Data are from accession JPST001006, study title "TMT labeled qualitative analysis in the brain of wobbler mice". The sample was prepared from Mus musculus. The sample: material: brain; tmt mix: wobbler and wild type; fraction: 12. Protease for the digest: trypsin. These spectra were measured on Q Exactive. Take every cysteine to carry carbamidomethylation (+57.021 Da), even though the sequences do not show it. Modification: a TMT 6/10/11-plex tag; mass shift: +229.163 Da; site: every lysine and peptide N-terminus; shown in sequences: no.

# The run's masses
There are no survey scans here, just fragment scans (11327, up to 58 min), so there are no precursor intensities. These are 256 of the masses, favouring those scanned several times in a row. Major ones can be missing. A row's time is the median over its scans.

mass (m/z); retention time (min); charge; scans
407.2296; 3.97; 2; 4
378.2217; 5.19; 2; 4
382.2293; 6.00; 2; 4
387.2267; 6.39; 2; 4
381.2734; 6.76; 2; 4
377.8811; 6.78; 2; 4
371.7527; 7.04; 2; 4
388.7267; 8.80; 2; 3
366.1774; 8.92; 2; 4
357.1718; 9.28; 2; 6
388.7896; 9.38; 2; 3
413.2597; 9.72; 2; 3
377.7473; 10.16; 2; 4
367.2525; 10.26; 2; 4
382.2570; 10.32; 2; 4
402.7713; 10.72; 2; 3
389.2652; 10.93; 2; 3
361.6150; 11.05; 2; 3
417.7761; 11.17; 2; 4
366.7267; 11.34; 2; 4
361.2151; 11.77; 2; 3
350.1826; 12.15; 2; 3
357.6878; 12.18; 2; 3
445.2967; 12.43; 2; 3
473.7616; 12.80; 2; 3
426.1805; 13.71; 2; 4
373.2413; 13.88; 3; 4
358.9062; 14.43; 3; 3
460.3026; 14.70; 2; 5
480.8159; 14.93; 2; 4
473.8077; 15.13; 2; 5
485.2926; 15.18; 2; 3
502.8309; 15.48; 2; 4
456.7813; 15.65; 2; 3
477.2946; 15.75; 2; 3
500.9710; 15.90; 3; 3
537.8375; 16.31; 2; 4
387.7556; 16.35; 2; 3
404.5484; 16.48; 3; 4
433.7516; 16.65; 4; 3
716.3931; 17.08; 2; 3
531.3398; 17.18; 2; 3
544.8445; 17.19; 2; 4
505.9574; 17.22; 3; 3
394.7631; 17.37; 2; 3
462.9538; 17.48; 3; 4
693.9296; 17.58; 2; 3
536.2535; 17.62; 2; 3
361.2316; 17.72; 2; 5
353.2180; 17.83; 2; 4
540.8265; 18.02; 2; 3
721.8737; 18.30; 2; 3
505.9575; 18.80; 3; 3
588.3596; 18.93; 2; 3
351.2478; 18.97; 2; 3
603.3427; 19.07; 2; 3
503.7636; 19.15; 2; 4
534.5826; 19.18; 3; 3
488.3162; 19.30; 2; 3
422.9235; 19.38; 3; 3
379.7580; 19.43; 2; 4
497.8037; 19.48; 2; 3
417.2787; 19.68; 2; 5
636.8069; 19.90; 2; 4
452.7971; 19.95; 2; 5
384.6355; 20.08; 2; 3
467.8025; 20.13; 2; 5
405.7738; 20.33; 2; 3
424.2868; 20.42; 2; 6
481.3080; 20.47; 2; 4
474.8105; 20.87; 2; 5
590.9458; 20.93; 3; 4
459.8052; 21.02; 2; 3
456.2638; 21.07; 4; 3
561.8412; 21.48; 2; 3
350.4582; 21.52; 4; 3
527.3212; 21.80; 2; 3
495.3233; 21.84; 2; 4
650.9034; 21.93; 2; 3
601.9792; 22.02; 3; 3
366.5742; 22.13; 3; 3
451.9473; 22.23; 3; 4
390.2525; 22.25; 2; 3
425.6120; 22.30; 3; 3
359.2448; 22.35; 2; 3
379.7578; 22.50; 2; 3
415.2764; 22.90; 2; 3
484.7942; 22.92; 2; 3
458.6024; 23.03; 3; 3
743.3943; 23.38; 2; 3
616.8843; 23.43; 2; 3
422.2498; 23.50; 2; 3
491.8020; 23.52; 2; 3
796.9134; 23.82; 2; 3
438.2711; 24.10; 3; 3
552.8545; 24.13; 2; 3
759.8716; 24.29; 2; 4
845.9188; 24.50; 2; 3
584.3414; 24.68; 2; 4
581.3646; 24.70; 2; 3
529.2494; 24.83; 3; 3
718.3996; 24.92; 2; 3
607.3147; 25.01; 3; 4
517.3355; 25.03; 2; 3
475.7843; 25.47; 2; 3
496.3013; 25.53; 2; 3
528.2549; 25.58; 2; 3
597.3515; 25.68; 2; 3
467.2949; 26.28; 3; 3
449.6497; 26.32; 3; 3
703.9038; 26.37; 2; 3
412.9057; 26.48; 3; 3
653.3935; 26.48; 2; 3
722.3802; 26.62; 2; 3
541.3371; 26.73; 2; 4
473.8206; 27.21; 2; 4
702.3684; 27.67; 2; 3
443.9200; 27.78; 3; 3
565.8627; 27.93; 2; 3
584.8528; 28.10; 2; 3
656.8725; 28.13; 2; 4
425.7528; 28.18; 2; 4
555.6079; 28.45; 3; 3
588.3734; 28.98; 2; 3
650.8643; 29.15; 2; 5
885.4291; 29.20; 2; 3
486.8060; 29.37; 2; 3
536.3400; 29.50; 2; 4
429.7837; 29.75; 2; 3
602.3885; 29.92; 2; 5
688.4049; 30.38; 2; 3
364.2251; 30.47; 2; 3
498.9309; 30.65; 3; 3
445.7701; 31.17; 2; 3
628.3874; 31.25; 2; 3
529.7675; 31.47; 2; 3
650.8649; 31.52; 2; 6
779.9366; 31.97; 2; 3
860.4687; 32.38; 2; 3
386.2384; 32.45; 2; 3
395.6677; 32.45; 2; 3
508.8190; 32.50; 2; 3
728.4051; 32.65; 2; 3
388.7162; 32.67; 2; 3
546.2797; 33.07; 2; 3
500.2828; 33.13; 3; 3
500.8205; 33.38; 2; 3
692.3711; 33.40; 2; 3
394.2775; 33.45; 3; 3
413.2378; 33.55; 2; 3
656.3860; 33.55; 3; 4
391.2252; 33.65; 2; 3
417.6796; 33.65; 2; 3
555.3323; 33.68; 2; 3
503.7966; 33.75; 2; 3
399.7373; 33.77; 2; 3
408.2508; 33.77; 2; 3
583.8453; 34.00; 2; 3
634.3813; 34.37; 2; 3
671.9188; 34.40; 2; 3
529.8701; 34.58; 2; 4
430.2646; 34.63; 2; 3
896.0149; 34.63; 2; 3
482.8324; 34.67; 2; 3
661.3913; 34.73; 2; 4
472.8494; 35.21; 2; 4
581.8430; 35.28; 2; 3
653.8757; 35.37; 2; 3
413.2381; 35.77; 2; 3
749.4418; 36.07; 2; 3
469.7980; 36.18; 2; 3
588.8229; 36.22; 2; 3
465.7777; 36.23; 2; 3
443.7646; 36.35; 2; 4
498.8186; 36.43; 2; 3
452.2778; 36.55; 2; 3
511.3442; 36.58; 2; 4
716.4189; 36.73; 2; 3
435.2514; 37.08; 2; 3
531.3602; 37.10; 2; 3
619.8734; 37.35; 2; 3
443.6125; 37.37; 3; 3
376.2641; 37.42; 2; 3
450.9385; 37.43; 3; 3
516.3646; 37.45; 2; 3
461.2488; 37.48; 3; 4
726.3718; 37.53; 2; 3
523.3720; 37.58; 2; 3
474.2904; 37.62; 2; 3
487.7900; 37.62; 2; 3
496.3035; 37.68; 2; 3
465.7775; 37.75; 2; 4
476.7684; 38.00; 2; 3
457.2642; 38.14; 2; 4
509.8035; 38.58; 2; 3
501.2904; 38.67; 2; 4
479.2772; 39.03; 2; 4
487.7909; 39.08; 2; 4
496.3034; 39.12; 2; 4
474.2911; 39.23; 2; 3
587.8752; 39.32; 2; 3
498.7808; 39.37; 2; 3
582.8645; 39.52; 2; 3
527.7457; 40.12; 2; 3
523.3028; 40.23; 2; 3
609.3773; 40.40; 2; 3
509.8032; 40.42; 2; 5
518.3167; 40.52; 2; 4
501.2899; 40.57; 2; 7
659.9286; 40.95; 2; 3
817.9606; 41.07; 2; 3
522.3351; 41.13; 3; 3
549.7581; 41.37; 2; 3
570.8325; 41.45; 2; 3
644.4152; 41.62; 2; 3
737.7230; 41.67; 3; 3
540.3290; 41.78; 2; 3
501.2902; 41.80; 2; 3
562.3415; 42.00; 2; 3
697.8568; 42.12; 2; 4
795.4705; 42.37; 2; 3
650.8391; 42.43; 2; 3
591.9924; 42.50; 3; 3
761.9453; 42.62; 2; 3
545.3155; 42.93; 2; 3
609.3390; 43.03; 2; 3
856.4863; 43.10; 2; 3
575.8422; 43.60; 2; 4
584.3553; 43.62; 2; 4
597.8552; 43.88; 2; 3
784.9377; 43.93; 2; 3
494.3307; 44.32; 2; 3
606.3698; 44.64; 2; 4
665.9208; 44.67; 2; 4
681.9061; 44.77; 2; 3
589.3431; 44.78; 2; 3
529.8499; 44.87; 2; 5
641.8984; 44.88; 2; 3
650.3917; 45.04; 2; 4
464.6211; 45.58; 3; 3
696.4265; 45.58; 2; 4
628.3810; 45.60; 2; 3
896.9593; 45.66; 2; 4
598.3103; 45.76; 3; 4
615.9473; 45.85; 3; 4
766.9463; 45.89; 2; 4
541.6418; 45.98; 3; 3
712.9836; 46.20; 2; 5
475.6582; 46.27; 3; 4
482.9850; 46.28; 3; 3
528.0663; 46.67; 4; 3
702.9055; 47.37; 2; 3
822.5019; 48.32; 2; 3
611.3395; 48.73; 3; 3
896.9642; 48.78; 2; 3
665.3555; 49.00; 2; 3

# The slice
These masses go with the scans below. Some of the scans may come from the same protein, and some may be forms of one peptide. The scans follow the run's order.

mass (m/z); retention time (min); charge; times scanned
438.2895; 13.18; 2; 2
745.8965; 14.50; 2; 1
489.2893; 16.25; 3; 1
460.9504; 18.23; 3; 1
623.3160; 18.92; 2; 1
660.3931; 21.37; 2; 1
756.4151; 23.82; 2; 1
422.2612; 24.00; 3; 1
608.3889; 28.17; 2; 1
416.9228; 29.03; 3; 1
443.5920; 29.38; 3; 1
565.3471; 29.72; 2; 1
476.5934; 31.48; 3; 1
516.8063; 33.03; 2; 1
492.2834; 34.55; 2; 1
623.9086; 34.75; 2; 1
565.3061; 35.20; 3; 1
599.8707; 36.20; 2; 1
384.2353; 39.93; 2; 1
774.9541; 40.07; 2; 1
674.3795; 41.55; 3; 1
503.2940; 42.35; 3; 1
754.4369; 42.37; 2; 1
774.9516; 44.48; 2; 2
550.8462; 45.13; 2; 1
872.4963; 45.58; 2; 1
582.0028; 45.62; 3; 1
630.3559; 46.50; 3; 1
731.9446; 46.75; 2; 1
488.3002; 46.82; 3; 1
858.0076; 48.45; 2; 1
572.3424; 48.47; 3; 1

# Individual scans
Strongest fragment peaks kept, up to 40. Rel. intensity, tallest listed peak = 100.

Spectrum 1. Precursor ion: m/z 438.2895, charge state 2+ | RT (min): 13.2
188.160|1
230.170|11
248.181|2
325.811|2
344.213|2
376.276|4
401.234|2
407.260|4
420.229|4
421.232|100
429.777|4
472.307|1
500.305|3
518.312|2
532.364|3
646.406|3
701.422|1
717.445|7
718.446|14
Matched peaks: nothing assigned
Peptide: unknown

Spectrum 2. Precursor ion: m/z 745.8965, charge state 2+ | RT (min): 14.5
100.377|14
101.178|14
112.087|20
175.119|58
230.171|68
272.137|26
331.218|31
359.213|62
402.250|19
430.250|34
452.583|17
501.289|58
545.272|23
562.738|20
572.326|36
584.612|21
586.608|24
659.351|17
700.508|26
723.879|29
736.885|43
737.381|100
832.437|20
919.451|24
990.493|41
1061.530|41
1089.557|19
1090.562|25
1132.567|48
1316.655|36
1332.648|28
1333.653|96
Matched peaks: {"112.087": "Imm-R-NH3", "175.119": "y1", "230.171": "cleaved tag", "272.137": "y2-NH3", "331.218": "a1", "359.213": "b1", "402.250": "y3", "430.250": "b2", "501.289": "b3", "572.326": "b4", "659.351": "b5", "736.885": "prec-H2O++", "737.381": "prec-NH3++", "832.437": "y7", "919.451": "y8", "990.493": "y9", "1061.530": "y10", "1089.557": "b9", "1090.562": "b9 iso1", "1132.567": "y11", "1316.655": "b11"}
Peptide: EAAASNTNTLNR 0.90

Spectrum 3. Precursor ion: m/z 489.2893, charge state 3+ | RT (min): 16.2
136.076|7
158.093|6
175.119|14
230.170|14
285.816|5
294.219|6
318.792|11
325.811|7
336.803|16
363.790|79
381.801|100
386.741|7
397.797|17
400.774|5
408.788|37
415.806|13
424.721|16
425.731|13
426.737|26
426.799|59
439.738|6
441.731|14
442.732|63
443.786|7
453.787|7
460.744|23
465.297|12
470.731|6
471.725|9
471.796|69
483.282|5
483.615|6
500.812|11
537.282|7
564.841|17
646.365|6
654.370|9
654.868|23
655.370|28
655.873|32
Matched peaks: {"136.076": "Imm-Y", "158.093": "y1-NH3", "175.119": "y1", "230.170": "cleaved tag", "294.219": "b1++", "400.774": "b3++", "465.297": "b4++", "483.282": "prec-H2O+++", "483.615": "prec-NH3+++", "500.812": "b5++", "537.282": "y4", "564.841": "b6++", "646.365": "b7++"}
Peptide: KVNEAQYR 0.90

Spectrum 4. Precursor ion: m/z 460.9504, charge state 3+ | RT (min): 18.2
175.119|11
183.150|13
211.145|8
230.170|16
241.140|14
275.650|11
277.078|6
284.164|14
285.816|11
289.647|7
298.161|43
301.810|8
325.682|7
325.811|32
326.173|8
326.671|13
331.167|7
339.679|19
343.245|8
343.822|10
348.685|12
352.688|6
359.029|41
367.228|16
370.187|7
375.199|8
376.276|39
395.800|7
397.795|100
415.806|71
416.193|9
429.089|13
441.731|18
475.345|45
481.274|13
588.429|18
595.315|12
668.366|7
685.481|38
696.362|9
Matched peaks: {"230.170": "cleaved tag", "241.140": "b2++", "289.647": "b3-NH3++", "298.161": "b3++", "339.679": "b4-H2O++", "343.245": "y4++", "348.685": "b4++", "367.228": "b1", "376.276": "y1", "475.345": "y2", "481.274": "b2", "588.429": "y3", "595.315": "b3", "668.366": "a4", "685.481": "y4", "696.362": "b4"}
Peptide: HNNTPLVK 0.99

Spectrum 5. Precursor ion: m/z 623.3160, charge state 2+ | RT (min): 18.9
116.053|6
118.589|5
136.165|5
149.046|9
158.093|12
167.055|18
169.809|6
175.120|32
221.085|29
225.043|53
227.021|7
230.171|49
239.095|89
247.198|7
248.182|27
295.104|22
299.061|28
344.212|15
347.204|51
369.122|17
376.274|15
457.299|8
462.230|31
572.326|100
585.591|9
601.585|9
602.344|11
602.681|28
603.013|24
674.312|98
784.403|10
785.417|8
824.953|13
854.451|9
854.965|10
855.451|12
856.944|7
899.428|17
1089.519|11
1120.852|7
Matched peaks: {"158.093": "y1-NH3", "175.120": "y1", "230.171": "cleaved tag", "344.212": "b1", "347.204": "y3", "457.299": "b2", "462.230": "y4", "572.326": "b3", "674.312": "y6", "784.403": "b5", "899.428": "b6"}
Peptide: NLDPDDTAR 0.99

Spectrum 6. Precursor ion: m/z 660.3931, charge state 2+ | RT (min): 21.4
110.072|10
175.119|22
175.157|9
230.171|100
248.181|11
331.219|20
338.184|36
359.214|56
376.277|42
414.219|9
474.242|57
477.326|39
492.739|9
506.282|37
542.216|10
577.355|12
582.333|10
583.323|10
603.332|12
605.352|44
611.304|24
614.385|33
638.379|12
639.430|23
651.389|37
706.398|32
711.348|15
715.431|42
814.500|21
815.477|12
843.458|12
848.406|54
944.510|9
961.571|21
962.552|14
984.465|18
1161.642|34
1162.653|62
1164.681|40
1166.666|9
Matched peaks: {"110.072": "Imm-H", "230.171": "cleaved tag", "331.219": "a1", "338.184": "internal-VTH", "359.214": "b1", "376.277": "y1", "477.326": "y2", "506.282": "b2", "577.355": "a3", "605.352": "b3", "614.385": "y3", "651.389": "prec-H2O++", "706.398": "b4", "715.431": "y4", "814.500": "y5", "843.458": "b5", "944.510": "b6", "961.571": "y6"}
Peptide: EFVTHTK 0.99

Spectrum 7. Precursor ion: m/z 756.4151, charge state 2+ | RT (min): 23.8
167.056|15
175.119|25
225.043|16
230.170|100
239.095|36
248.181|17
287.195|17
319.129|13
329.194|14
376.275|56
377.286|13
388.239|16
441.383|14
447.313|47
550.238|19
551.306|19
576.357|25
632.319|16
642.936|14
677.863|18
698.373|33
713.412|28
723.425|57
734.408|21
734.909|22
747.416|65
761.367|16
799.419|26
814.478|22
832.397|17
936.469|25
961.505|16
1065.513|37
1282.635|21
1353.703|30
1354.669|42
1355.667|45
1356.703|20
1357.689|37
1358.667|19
Matched peaks: {"230.170": "cleaved tag", "287.195": "b1", "376.275": "y1", "388.239": "b2", "447.313": "y2", "551.306": "b3", "576.357": "y3", "698.373": "b4", "713.412": "y4", "747.416": "prec-H2O++", "799.419": "b5", "936.469": "b6", "1065.513": "b7"}
Peptide: GTYFTHEAK 0.99

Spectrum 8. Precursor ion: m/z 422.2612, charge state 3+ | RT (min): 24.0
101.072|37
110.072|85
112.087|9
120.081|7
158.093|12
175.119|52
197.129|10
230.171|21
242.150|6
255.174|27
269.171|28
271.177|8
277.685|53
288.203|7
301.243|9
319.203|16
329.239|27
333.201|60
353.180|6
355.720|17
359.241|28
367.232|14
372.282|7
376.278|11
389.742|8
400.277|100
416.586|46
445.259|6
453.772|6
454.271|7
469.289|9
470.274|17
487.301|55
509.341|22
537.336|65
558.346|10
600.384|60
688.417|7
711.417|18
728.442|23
Matched peaks: {"101.072": "Imm-Q", "110.072": "Imm-H", "112.087": "Imm-R-NH3", "158.093": "y1-NH3", "175.119": "y1", "230.171": "cleaved tag", "242.150": "internal-QL", "269.171": "b3++", "271.177": "y2-NH3", "288.203": "y2", "301.243": "a1", "329.239": "b1", "333.201": "b4++", "359.241": "y3", "372.282": "a2", "389.742": "b5++", "400.277": "b2", "416.586": "prec-NH3+++", "445.259": "b6-NH3++", "453.772": "b6++", "454.271": "b6++ iso1", "469.289": "y4-H2O", "470.274": "y4-NH3", "487.301": "y4", "509.341": "a3", "537.336": "b3", "600.384": "y5", "711.417": "y6-NH3", "728.442": "y6"}
Peptide: VAHQLQALR 0.99

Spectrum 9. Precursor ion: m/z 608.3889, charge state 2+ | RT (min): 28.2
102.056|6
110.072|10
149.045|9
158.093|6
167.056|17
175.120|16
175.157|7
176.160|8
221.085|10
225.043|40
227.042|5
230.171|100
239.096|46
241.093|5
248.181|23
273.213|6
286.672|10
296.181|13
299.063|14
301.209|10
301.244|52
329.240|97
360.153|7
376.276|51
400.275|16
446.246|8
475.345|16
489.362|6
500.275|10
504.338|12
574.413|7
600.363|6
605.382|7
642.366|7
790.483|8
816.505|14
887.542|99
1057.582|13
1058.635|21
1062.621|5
Matched peaks: {"102.056": "Imm-E", "230.171": "cleaved tag", "301.244": "a1", "329.240": "b1", "376.276": "y1", "475.345": "y2", "574.413": "y3", "642.366": "b4", "790.483": "y5", "887.542": "y6"}
Peptide: VPSEVVK 0.95

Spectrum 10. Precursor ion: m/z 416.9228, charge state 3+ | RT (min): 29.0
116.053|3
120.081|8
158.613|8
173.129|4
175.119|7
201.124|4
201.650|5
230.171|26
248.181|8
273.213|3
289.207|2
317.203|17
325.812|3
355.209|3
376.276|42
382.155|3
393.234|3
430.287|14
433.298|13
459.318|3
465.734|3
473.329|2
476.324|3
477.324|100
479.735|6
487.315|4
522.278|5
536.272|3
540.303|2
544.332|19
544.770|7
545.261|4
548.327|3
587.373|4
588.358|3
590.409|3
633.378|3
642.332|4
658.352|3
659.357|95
Matched peaks: {"230.171": "cleaved tag", "289.207": "a1", "317.203": "b1", "376.276": "y1", "430.287": "b2", "459.318": "y2-H2O", "477.324": "y2", "544.332": "b3", "590.409": "y3", "642.332": "b4-NH3", "659.357": "b4"}
Peptide: SLNDITK 0.99

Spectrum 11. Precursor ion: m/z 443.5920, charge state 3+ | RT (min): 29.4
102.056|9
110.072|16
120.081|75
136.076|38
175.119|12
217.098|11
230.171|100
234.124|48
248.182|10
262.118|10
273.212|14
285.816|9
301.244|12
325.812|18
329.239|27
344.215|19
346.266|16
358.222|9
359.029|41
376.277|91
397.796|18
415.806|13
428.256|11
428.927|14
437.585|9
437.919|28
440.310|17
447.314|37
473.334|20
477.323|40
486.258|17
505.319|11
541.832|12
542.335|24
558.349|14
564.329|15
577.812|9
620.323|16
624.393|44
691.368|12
Matched peaks: nothing assigned
Peptide: no confident match

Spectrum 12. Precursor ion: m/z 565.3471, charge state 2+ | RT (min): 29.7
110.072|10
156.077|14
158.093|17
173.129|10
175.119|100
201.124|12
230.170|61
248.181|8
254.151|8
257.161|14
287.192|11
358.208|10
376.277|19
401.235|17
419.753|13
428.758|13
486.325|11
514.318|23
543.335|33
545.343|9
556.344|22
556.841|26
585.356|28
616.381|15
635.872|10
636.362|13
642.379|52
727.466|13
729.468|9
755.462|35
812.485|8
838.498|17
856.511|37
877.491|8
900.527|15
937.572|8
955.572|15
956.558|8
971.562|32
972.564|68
Matched peaks: {"158.093": "y1-NH3", "173.129": "internal-TV-CO", "175.119": "y1", "201.124": "internal-TV", "230.170": "cleaved tag", "257.161": "y2-NH3", "287.192": "b1", "358.208": "y3-NH3", "401.235": "b2", "486.325": "a3", "514.318": "b3", "545.343": "y5", "556.344": "prec-H2O++", "556.841": "prec-NH3++", "585.356": "b4", "616.381": "y6", "642.379": "b5", "727.466": "a6", "729.468": "y7", "755.462": "b6", "838.498": "b7-H2O", "856.511": "b7", "937.572": "b8-H2O", "955.572": "b8"}
Peptide: GNLAGLTVR 0.99

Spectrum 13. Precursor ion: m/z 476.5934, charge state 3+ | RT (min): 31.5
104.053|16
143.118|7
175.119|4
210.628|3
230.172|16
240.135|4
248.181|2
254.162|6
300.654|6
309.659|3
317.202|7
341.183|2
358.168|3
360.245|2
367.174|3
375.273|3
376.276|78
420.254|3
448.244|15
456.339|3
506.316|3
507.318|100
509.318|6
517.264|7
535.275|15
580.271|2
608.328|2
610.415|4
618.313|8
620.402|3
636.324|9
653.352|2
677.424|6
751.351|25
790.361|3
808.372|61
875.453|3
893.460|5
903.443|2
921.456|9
Matched peaks: {"104.053": "Imm-M", "230.172": "cleaved tag", "254.162": "y2++", "317.202": "b1", "376.276": "y1", "448.244": "b2", "507.318": "y2", "517.264": "b3-H2O", "535.275": "b3", "608.328": "a4", "618.313": "b4-H2O", "620.402": "y3", "636.324": "b4", "677.424": "y4", "751.351": "b5", "790.361": "b6-H2O", "808.372": "b6", "893.460": "a7", "903.443": "b7-H2O", "921.456": "b7"}
Peptide: SMSTDGLMK 0.99

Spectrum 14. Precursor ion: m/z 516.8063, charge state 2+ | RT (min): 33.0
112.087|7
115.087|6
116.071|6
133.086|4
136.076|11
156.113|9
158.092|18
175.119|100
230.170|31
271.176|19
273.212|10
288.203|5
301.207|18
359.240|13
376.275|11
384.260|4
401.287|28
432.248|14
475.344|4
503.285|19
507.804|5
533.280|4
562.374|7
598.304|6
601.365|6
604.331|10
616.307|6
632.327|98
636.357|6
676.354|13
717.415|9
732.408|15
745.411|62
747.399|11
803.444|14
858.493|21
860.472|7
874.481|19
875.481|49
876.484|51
Matched peaks: {"112.087": "Imm-R-NH3", "158.092": "y1-NH3", "175.119": "y1", "230.170": "cleaved tag", "271.176": "y2-NH3", "273.212": "a1", "288.203": "y2", "301.207": "b1", "384.260": "y3-NH3", "401.287": "y3", "432.248": "b2", "503.285": "b3", "507.804": "prec-H2O++", "601.365": "y5", "604.331": "a4", "632.327": "b4", "717.415": "a5", "732.408": "y6", "745.411": "b5", "858.493": "b6"}
Peptide: AMAEILR 0.99

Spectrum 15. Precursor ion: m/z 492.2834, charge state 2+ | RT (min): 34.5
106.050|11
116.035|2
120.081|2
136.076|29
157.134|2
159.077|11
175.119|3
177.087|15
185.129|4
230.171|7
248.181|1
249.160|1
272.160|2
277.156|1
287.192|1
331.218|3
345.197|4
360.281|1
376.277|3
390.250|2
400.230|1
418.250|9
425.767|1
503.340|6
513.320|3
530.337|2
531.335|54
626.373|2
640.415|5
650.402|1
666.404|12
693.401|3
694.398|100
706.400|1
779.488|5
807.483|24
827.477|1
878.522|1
Matched peaks: {"106.050": "y1", "136.076": "Imm-Y", "157.134": "internal-LA-CO", "159.077": "y2-H2O", "177.087": "y2", "185.129": "internal-LA", "230.171": "cleaved tag", "249.160": "internal-LY-CO", "272.160": "y3-H2O", "277.156": "internal-LY", "331.218": "b1", "418.250": "b2", "503.340": "a3", "513.320": "b3-H2O", "531.335": "b3", "666.404": "a4", "694.398": "b4", "779.488": "a5", "807.483": "b5", "878.522": "b6"}
Peptide: TSLYLAS 0.99

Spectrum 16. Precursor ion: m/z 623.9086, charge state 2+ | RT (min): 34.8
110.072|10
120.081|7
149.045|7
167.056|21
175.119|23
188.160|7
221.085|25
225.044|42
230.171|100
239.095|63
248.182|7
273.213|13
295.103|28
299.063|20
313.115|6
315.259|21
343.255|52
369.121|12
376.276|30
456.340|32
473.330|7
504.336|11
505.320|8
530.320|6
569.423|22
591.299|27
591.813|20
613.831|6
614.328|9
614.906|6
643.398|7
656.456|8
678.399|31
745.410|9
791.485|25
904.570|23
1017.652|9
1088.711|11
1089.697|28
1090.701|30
Matched peaks: {"230.171": "cleaved tag", "315.259": "a1", "343.255": "b1", "376.276": "y1", "456.340": "b2", "504.336": "y3", "569.423": "b3", "614.906": "prec-H2O++", "656.456": "b4", "678.399": "y5", "791.485": "y6", "904.570": "y7"}
Peptide: LLLSSGAK 0.99

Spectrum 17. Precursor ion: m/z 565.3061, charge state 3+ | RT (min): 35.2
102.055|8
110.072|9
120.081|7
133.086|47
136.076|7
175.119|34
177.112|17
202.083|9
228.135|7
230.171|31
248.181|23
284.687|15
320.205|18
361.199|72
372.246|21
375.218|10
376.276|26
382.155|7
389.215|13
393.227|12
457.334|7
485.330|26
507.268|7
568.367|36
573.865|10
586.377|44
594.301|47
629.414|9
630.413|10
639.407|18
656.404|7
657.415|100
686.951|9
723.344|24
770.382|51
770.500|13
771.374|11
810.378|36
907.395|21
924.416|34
Matched peaks: {"102.055": "Imm-E", "120.081": "Imm-F", "175.119": "y1", "202.083": "internal-NS", "228.135": "internal-LN", "230.171": "cleaved tag", "372.246": "b2", "375.218": "y3-H2O", "393.227": "y3", "457.334": "a3", "485.330": "b3", "507.268": "y4", "568.367": "b4-H2O", "586.377": "b4", "594.301": "y5", "639.407": "b5-H2O", "657.415": "b5", "723.344": "y6", "770.500": "b6", "810.378": "y7", "907.395": "y8-NH3", "924.416": "y8"}
Peptide: AAITALNSESNFAR 0.99

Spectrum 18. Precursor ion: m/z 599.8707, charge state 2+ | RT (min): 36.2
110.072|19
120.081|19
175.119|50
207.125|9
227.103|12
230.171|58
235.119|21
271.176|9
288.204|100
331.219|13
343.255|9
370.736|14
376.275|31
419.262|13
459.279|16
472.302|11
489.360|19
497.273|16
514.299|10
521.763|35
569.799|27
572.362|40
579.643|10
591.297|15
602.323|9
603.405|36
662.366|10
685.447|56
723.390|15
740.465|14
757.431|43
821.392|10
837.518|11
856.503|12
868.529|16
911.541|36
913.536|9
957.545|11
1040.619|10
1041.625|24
Matched peaks: {"175.119": "y1", "227.103": "internal-PE", "230.171": "cleaved tag", "271.176": "y2-NH3", "288.204": "y2", "331.219": "b1", "370.736": "y6++", "459.279": "b3", "497.273": "y4-NH3", "514.299": "y4", "572.362": "b4", "685.447": "b5", "740.465": "y6", "868.529": "y8", "911.541": "b7"}
Peptide: TGAIIPELR 0.99

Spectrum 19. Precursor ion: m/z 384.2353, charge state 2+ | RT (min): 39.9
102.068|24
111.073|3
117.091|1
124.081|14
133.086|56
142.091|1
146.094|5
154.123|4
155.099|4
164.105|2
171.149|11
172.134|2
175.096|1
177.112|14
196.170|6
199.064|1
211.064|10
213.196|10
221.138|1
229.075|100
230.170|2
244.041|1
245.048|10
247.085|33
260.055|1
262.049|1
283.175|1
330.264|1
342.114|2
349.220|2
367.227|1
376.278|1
Matched peaks: nothing assigned
Peptide: no confident match

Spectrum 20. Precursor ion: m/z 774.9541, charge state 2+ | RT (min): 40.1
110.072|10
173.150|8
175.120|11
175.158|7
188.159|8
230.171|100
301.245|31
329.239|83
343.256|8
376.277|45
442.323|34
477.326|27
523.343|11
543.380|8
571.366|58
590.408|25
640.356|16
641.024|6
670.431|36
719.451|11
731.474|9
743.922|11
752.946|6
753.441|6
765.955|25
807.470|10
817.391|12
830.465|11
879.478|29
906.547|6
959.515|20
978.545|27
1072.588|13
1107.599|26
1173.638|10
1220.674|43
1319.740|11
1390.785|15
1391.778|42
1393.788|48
Matched peaks: {"230.171": "cleaved tag", "301.245": "a1", "329.239": "b1", "376.277": "y1", "442.323": "b2", "477.326": "y2", "571.366": "b3", "590.408": "y3", "670.431": "b4", "719.451": "y4", "765.955": "prec-H2O++", "830.465": "b5", "879.478": "y5", "959.515": "b6", "978.545": "y6", "1072.588": "b7", "1107.599": "y7", "1173.638": "b8", "1220.674": "y8"}
Peptide: VIEVCELTK 0.99

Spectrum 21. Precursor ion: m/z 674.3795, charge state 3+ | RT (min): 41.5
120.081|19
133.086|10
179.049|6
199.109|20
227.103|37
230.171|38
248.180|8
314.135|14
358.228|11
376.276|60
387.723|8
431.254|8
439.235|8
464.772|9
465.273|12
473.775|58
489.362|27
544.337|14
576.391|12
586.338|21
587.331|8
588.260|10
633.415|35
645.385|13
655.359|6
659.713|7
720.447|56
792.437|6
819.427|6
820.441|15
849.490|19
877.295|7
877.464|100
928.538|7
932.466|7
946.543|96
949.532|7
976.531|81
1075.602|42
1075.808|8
Matched peaks: {"120.081": "Imm-F", "199.109": "internal-PE-CO", "227.103": "internal-PE", "230.171": "cleaved tag", "314.135": "internal-PES", "358.228": "b1", "376.276": "y1", "464.772": "y7-H2O++", "473.775": "y7++", "489.362": "y2", "576.391": "y3", "586.338": "b3", "633.415": "y4", "655.359": "b4-H2O", "720.447": "y5", "820.441": "b5", "849.490": "y6", "877.464": "b6", "928.538": "y7-H2O", "946.543": "y7", "976.531": "b7", "1075.602": "b8"}
Peptide: QIDSFGVVPESGSLK 0.99

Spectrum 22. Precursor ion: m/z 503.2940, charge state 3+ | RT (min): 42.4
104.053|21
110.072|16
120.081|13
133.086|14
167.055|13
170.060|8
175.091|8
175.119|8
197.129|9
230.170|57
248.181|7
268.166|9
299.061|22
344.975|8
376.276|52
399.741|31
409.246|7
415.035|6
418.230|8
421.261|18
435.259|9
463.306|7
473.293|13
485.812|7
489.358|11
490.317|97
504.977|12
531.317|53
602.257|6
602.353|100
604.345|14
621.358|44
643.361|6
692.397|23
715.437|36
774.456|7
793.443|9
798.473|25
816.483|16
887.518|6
Matched peaks: {"104.053": "Imm-M", "230.170": "cleaved tag", "376.276": "y1", "418.230": "b2", "473.293": "y2-NH3", "490.317": "y2", "531.317": "b3", "602.353": "b4", "621.358": "y3", "692.397": "y4", "715.437": "b5", "793.443": "y5", "798.473": "b6-H2O", "816.483": "b6", "887.518": "b7"}
Peptide: MGLALTAMNK 0.99

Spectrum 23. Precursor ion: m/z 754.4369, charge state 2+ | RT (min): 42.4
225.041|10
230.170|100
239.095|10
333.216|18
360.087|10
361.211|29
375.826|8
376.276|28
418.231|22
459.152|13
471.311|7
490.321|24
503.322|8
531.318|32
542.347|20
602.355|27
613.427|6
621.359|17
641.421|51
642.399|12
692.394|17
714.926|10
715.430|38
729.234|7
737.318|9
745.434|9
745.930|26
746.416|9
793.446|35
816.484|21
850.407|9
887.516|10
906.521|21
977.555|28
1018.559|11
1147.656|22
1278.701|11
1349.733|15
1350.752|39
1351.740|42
The same neutral mass as scan 22, at another charge and at about the same time. Shared peaks include scan 22's b5, b6, b7, y1, y2, y3, y4 and y5.
Matched peaks: {"230.170": "cleaved tag", "333.216": "a1", "361.211": "b1", "376.276": "y1", "418.231": "b2", "490.321": "y2", "503.322": "a3", "531.318": "b3", "602.355": "b4", "621.359": "y3", "692.394": "y4", "715.430": "b5", "745.434": "prec-H2O++", "745.930": "prec-NH3++", "793.446": "y5", "816.484": "b6", "887.516": "b7", "906.521": "y6", "977.555": "y7", "1018.559": "b8", "1147.656": "y9"}
Peptide: MGLALTAMNK 0.99

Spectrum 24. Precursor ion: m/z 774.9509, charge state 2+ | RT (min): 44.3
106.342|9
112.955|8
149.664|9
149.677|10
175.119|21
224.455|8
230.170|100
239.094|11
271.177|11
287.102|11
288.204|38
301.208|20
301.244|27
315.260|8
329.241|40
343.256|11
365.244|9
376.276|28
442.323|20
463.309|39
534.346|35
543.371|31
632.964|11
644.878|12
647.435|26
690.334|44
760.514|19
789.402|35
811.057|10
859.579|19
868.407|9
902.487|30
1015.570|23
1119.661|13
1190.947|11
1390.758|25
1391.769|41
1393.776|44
Matched peaks: {"230.170": "cleaved tag", "301.208": "b1", "376.276": "y1", "463.309": "y2", "534.346": "y3", "647.435": "y4", "690.334": "b4", "760.514": "y5", "789.402": "b5", "859.579": "y6", "902.487": "b6", "1015.570": "b7", "1119.661": "y8"}
Peptide: AEMEVLLASK 0.99

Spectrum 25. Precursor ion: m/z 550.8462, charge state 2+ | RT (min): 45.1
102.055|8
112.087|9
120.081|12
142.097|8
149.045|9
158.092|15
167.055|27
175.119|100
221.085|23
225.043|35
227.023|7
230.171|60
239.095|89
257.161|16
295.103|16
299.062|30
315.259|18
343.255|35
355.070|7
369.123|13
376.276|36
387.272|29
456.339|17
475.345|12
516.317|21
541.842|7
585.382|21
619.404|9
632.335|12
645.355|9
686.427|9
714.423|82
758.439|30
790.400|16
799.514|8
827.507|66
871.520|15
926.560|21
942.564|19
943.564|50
Matched peaks: {"102.055": "Imm-E", "112.087": "Imm-R-NH3", "158.092": "y1-NH3", "175.119": "y1", "230.171": "cleaved tag", "257.161": "y2-NH3", "315.259": "a1", "343.255": "b1", "387.272": "y3", "456.339": "b2", "516.317": "y4", "541.842": "prec-H2O++", "585.382": "b3", "645.355": "y5", "686.427": "a4", "714.423": "b4", "758.439": "y6", "799.514": "a5", "827.507": "b5"}
Peptide: LLEELVR 0.99

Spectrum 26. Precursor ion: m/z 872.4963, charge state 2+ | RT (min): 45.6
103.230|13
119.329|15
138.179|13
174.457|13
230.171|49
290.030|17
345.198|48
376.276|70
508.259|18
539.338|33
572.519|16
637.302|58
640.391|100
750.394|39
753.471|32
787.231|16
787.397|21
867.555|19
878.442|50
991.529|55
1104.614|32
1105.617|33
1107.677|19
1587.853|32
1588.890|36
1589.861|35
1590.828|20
Matched peaks: {"230.171": "cleaved tag", "345.198": "b1", "376.276": "y1", "508.259": "b2", "539.338": "y2", "637.302": "b3", "640.391": "y3", "750.394": "b4", "753.471": "y4", "878.442": "b5", "991.529": "b6", "1104.614": "b7", "1105.617": "b7 iso1"}
Peptide: DYELQLITYK 0.99

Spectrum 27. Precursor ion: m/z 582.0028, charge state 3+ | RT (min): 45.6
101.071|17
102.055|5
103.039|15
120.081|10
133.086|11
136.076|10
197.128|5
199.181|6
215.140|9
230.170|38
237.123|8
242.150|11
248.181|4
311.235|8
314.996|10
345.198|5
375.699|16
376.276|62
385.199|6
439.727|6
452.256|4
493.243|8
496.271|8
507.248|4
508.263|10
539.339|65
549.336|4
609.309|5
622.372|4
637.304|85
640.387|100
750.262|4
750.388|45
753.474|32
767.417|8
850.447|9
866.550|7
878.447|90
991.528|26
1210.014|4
Same neutral mass as scan 26, at another charge and at about the same time. The peaks in common include that scan's b3, b4, b5, b6, y1, y2, y3 and y4.
Matched peaks: {"101.071": "Imm-Q", "102.055": "Imm-E", "136.076": "Imm-Y", "197.128": "internal-IT-H2O", "215.140": "internal-IT", "230.170": "cleaved tag", "242.150": "internal-LQ", "345.198": "b1", "376.276": "y1", "508.263": "b2", "539.339": "y2", "609.309": "a3", "622.372": "y3-H2O", "637.304": "b3", "640.387": "y3", "750.388": "b4", "753.474": "y4", "850.447": "a5", "866.550": "y5", "878.447": "b5", "991.528": "b6"}
Peptide: DYELQLITYK 0.99

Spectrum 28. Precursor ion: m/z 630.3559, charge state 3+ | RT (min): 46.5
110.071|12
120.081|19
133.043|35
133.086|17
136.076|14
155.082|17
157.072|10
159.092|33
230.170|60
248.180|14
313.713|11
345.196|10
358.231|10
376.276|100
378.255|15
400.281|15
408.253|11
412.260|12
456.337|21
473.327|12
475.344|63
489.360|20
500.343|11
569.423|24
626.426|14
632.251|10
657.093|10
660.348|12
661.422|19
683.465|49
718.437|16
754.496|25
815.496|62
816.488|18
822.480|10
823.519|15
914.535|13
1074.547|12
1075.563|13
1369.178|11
Matched peaks: {"133.043": "Imm-C(cam)", "155.082": "internal-PG", "159.092": "Imm-W", "230.170": "cleaved tag", "376.276": "y1", "408.253": "y5++", "456.337": "b2", "475.344": "y2", "569.423": "b3", "661.422": "y3", "683.465": "b4", "718.437": "y4", "754.496": "b5", "815.496": "y5", "914.535": "b6"}
Peptide: ILLNACCPGWVK 0.99

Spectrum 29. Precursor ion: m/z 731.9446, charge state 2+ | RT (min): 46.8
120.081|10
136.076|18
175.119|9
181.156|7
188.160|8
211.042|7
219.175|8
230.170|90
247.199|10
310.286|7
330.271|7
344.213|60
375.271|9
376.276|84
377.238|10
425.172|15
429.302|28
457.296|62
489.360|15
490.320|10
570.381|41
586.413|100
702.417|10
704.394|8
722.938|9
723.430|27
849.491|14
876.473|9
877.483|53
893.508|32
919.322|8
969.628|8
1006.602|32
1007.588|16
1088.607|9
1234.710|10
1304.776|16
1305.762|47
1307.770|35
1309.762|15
Matched peaks: {"120.081": "Imm-F", "230.170": "cleaved tag", "344.213": "b1", "376.276": "y1", "429.302": "a2", "457.296": "b2", "489.360": "y2", "570.381": "b3", "586.413": "y3", "722.938": "prec-H2O++", "723.430": "prec-NH3++", "849.491": "a5", "877.483": "b5", "893.508": "y5", "1006.602": "y6"}
Peptide: NILCFPIK 0.99

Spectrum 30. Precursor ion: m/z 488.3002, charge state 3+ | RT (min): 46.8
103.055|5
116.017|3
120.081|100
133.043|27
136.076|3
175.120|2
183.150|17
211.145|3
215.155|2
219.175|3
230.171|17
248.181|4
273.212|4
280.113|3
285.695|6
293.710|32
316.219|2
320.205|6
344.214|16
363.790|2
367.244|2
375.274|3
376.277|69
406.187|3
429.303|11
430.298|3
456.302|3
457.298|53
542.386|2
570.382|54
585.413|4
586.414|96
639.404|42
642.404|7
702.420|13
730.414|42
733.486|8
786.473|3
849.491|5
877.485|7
Same neutral mass as scan 29, at another charge and at about the same time. The peaks in common include that scan's b1, b2, b3, b5, y1 and y3.
Matched peaks: {"120.081": "Imm-F", "133.043": "Imm-C(cam)", "183.150": "internal-PI-CO", "211.145": "internal-PI", "230.171": "cleaved tag", "293.710": "y3++", "316.219": "a1", "344.214": "b1", "367.244": "y4++", "376.277": "y1", "429.303": "a2", "457.298": "b2", "542.386": "a3", "570.382": "b3", "586.414": "y3", "702.420": "a4", "730.414": "b4", "733.486": "y4", "849.491": "a5", "877.485": "b5"}
Peptide: NILCFPIK 0.99

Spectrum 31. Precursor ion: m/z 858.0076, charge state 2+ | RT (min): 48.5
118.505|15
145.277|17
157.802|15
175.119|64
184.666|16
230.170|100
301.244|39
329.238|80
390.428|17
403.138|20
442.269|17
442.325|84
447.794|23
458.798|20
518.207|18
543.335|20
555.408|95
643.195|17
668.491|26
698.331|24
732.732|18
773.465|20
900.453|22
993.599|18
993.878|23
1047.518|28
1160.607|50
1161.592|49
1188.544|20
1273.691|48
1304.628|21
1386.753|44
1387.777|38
Matched peaks: {"175.119": "y1", "230.170": "cleaved tag", "301.244": "a1", "329.238": "b1", "442.325": "b2", "555.408": "b3", "668.491": "b4", "900.453": "y8", "1047.518": "y9", "1160.607": "y10", "1273.691": "y11"}
Peptide: VLIIFNAPSLQDR 0.99

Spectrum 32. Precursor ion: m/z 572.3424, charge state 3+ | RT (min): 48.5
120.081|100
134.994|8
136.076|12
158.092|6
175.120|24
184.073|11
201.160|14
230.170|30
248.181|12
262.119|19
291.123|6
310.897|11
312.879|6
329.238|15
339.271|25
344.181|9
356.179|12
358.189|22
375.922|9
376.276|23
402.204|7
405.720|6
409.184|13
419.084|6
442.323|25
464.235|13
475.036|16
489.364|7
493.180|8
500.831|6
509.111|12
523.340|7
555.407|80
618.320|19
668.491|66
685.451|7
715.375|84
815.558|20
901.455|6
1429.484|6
The same neutral mass as scan 31, at another charge and at about the same time. The peaks in common include that scan's b1, b2, b3, b4 and y1.
Matched peaks: {"120.081": "Imm-F", "158.092": "y1-NH3", "175.120": "y1", "230.170": "cleaved tag", "262.119": "internal-FN", "329.238": "b1", "358.189": "y6++", "442.323": "b2", "555.407": "b3", "618.320": "y5", "668.491": "b4", "715.375": "y6", "815.558": "b5"}
Peptide: VLIIFNAPSLQDR 0.99

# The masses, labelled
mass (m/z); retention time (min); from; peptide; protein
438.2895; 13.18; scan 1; not assigned; -
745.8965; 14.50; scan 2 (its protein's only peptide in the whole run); EAAASNTNTLNR; Cacng8 (rests on one peptide)
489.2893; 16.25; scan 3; KVNEAQYR; Pde2a
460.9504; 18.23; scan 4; HNNTPLVK; Grm3
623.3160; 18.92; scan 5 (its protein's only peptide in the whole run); NLDPDDTAR; Shank2 (rests on one peptide)
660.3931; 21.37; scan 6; EFVTHTK; Lap3
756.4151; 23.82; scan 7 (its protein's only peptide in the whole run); GTYFTHEAK; Cadm1 (rests on one peptide)
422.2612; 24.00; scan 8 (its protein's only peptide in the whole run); VAHQLQALR; Chga (rests on one peptide)
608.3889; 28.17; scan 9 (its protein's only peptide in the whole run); VPSEVVK; Slc25a26 (rests on one peptide)
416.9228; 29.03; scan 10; SLNDITK; Atp5po
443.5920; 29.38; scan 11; not assigned; -
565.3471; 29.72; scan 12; GNLAGLTVR; Clstn1
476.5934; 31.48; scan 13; SMSTDGLMK; Cs
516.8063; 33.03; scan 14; AMAEILR; Grm3 (or a close relative)
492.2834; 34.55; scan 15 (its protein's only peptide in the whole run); TSLYLAS; Slc25a3 (rests on one peptide)
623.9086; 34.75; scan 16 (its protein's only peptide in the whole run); LLLSSGAK; Ankrd29 (rests on one peptide)
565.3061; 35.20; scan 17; AAITALNSESNFAR; Cs
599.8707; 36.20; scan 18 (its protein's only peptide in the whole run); TGAIIPELR; Nt5dc3 (rests on one peptide)
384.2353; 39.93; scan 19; not assigned; -
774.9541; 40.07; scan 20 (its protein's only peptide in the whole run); VIEVCELTK; Phaf1 (rests on one peptide)
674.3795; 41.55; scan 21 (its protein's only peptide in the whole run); QIDSFGVVPESGSLK; Rab11fip2 (rests on one peptide)
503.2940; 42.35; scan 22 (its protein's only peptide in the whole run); MGLALTAMNK; Sgtb (rests on one peptide)
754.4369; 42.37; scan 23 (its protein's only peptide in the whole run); MGLALTAMNK; Sgtb (rests on one peptide)
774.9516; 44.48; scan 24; AEMEVLLASK; Plec
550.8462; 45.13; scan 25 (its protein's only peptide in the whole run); LLEELVR; Map3k5 (rests on one peptide)
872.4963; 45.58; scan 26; DYELQLITYK; Plec
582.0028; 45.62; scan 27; DYELQLITYK; Plec
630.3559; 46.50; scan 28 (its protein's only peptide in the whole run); ILLNACCPGWVK; Cbr3 (rests on one peptide)
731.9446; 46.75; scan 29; NILCFPIK; Pde2a
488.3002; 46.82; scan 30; NILCFPIK; Pde2a
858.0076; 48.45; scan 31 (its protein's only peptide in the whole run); VLIIFNAPSLQDR; Iqsec2 (rests on one peptide)
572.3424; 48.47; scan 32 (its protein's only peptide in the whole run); VLIIFNAPSLQDR; Iqsec2 (rests on one peptide)

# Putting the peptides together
- Scans 3, 29 and 30: 2 peptides of cGMP-dependent 3',5'-cyclic phosphodiesterase (Pde2a, Q922S4). These scans cover residues 500-507 and 555-562 of its 939 residues.
- Scans 4 and 14: 2 peptides of Metabotropic glutamate receptor 3 (Grm3, Q9QYS2). These scans cover residues 200-206 and 601-608 of its 879 residues. 1 of the peptides could also come from a close relative.
- Scans 13 and 17: 2 peptides of Citrate synthase, mitochondrial (Cs, Q9CZU6). These scans cover residues 170-183 and 451-459 of its 464 residues.
- Scans 24, 26 and 27: 2 peptides of Plectin (Plec, Q9QXS1). These scans cover residues 1426-1435 and 1907-1916 of its 4691 residues.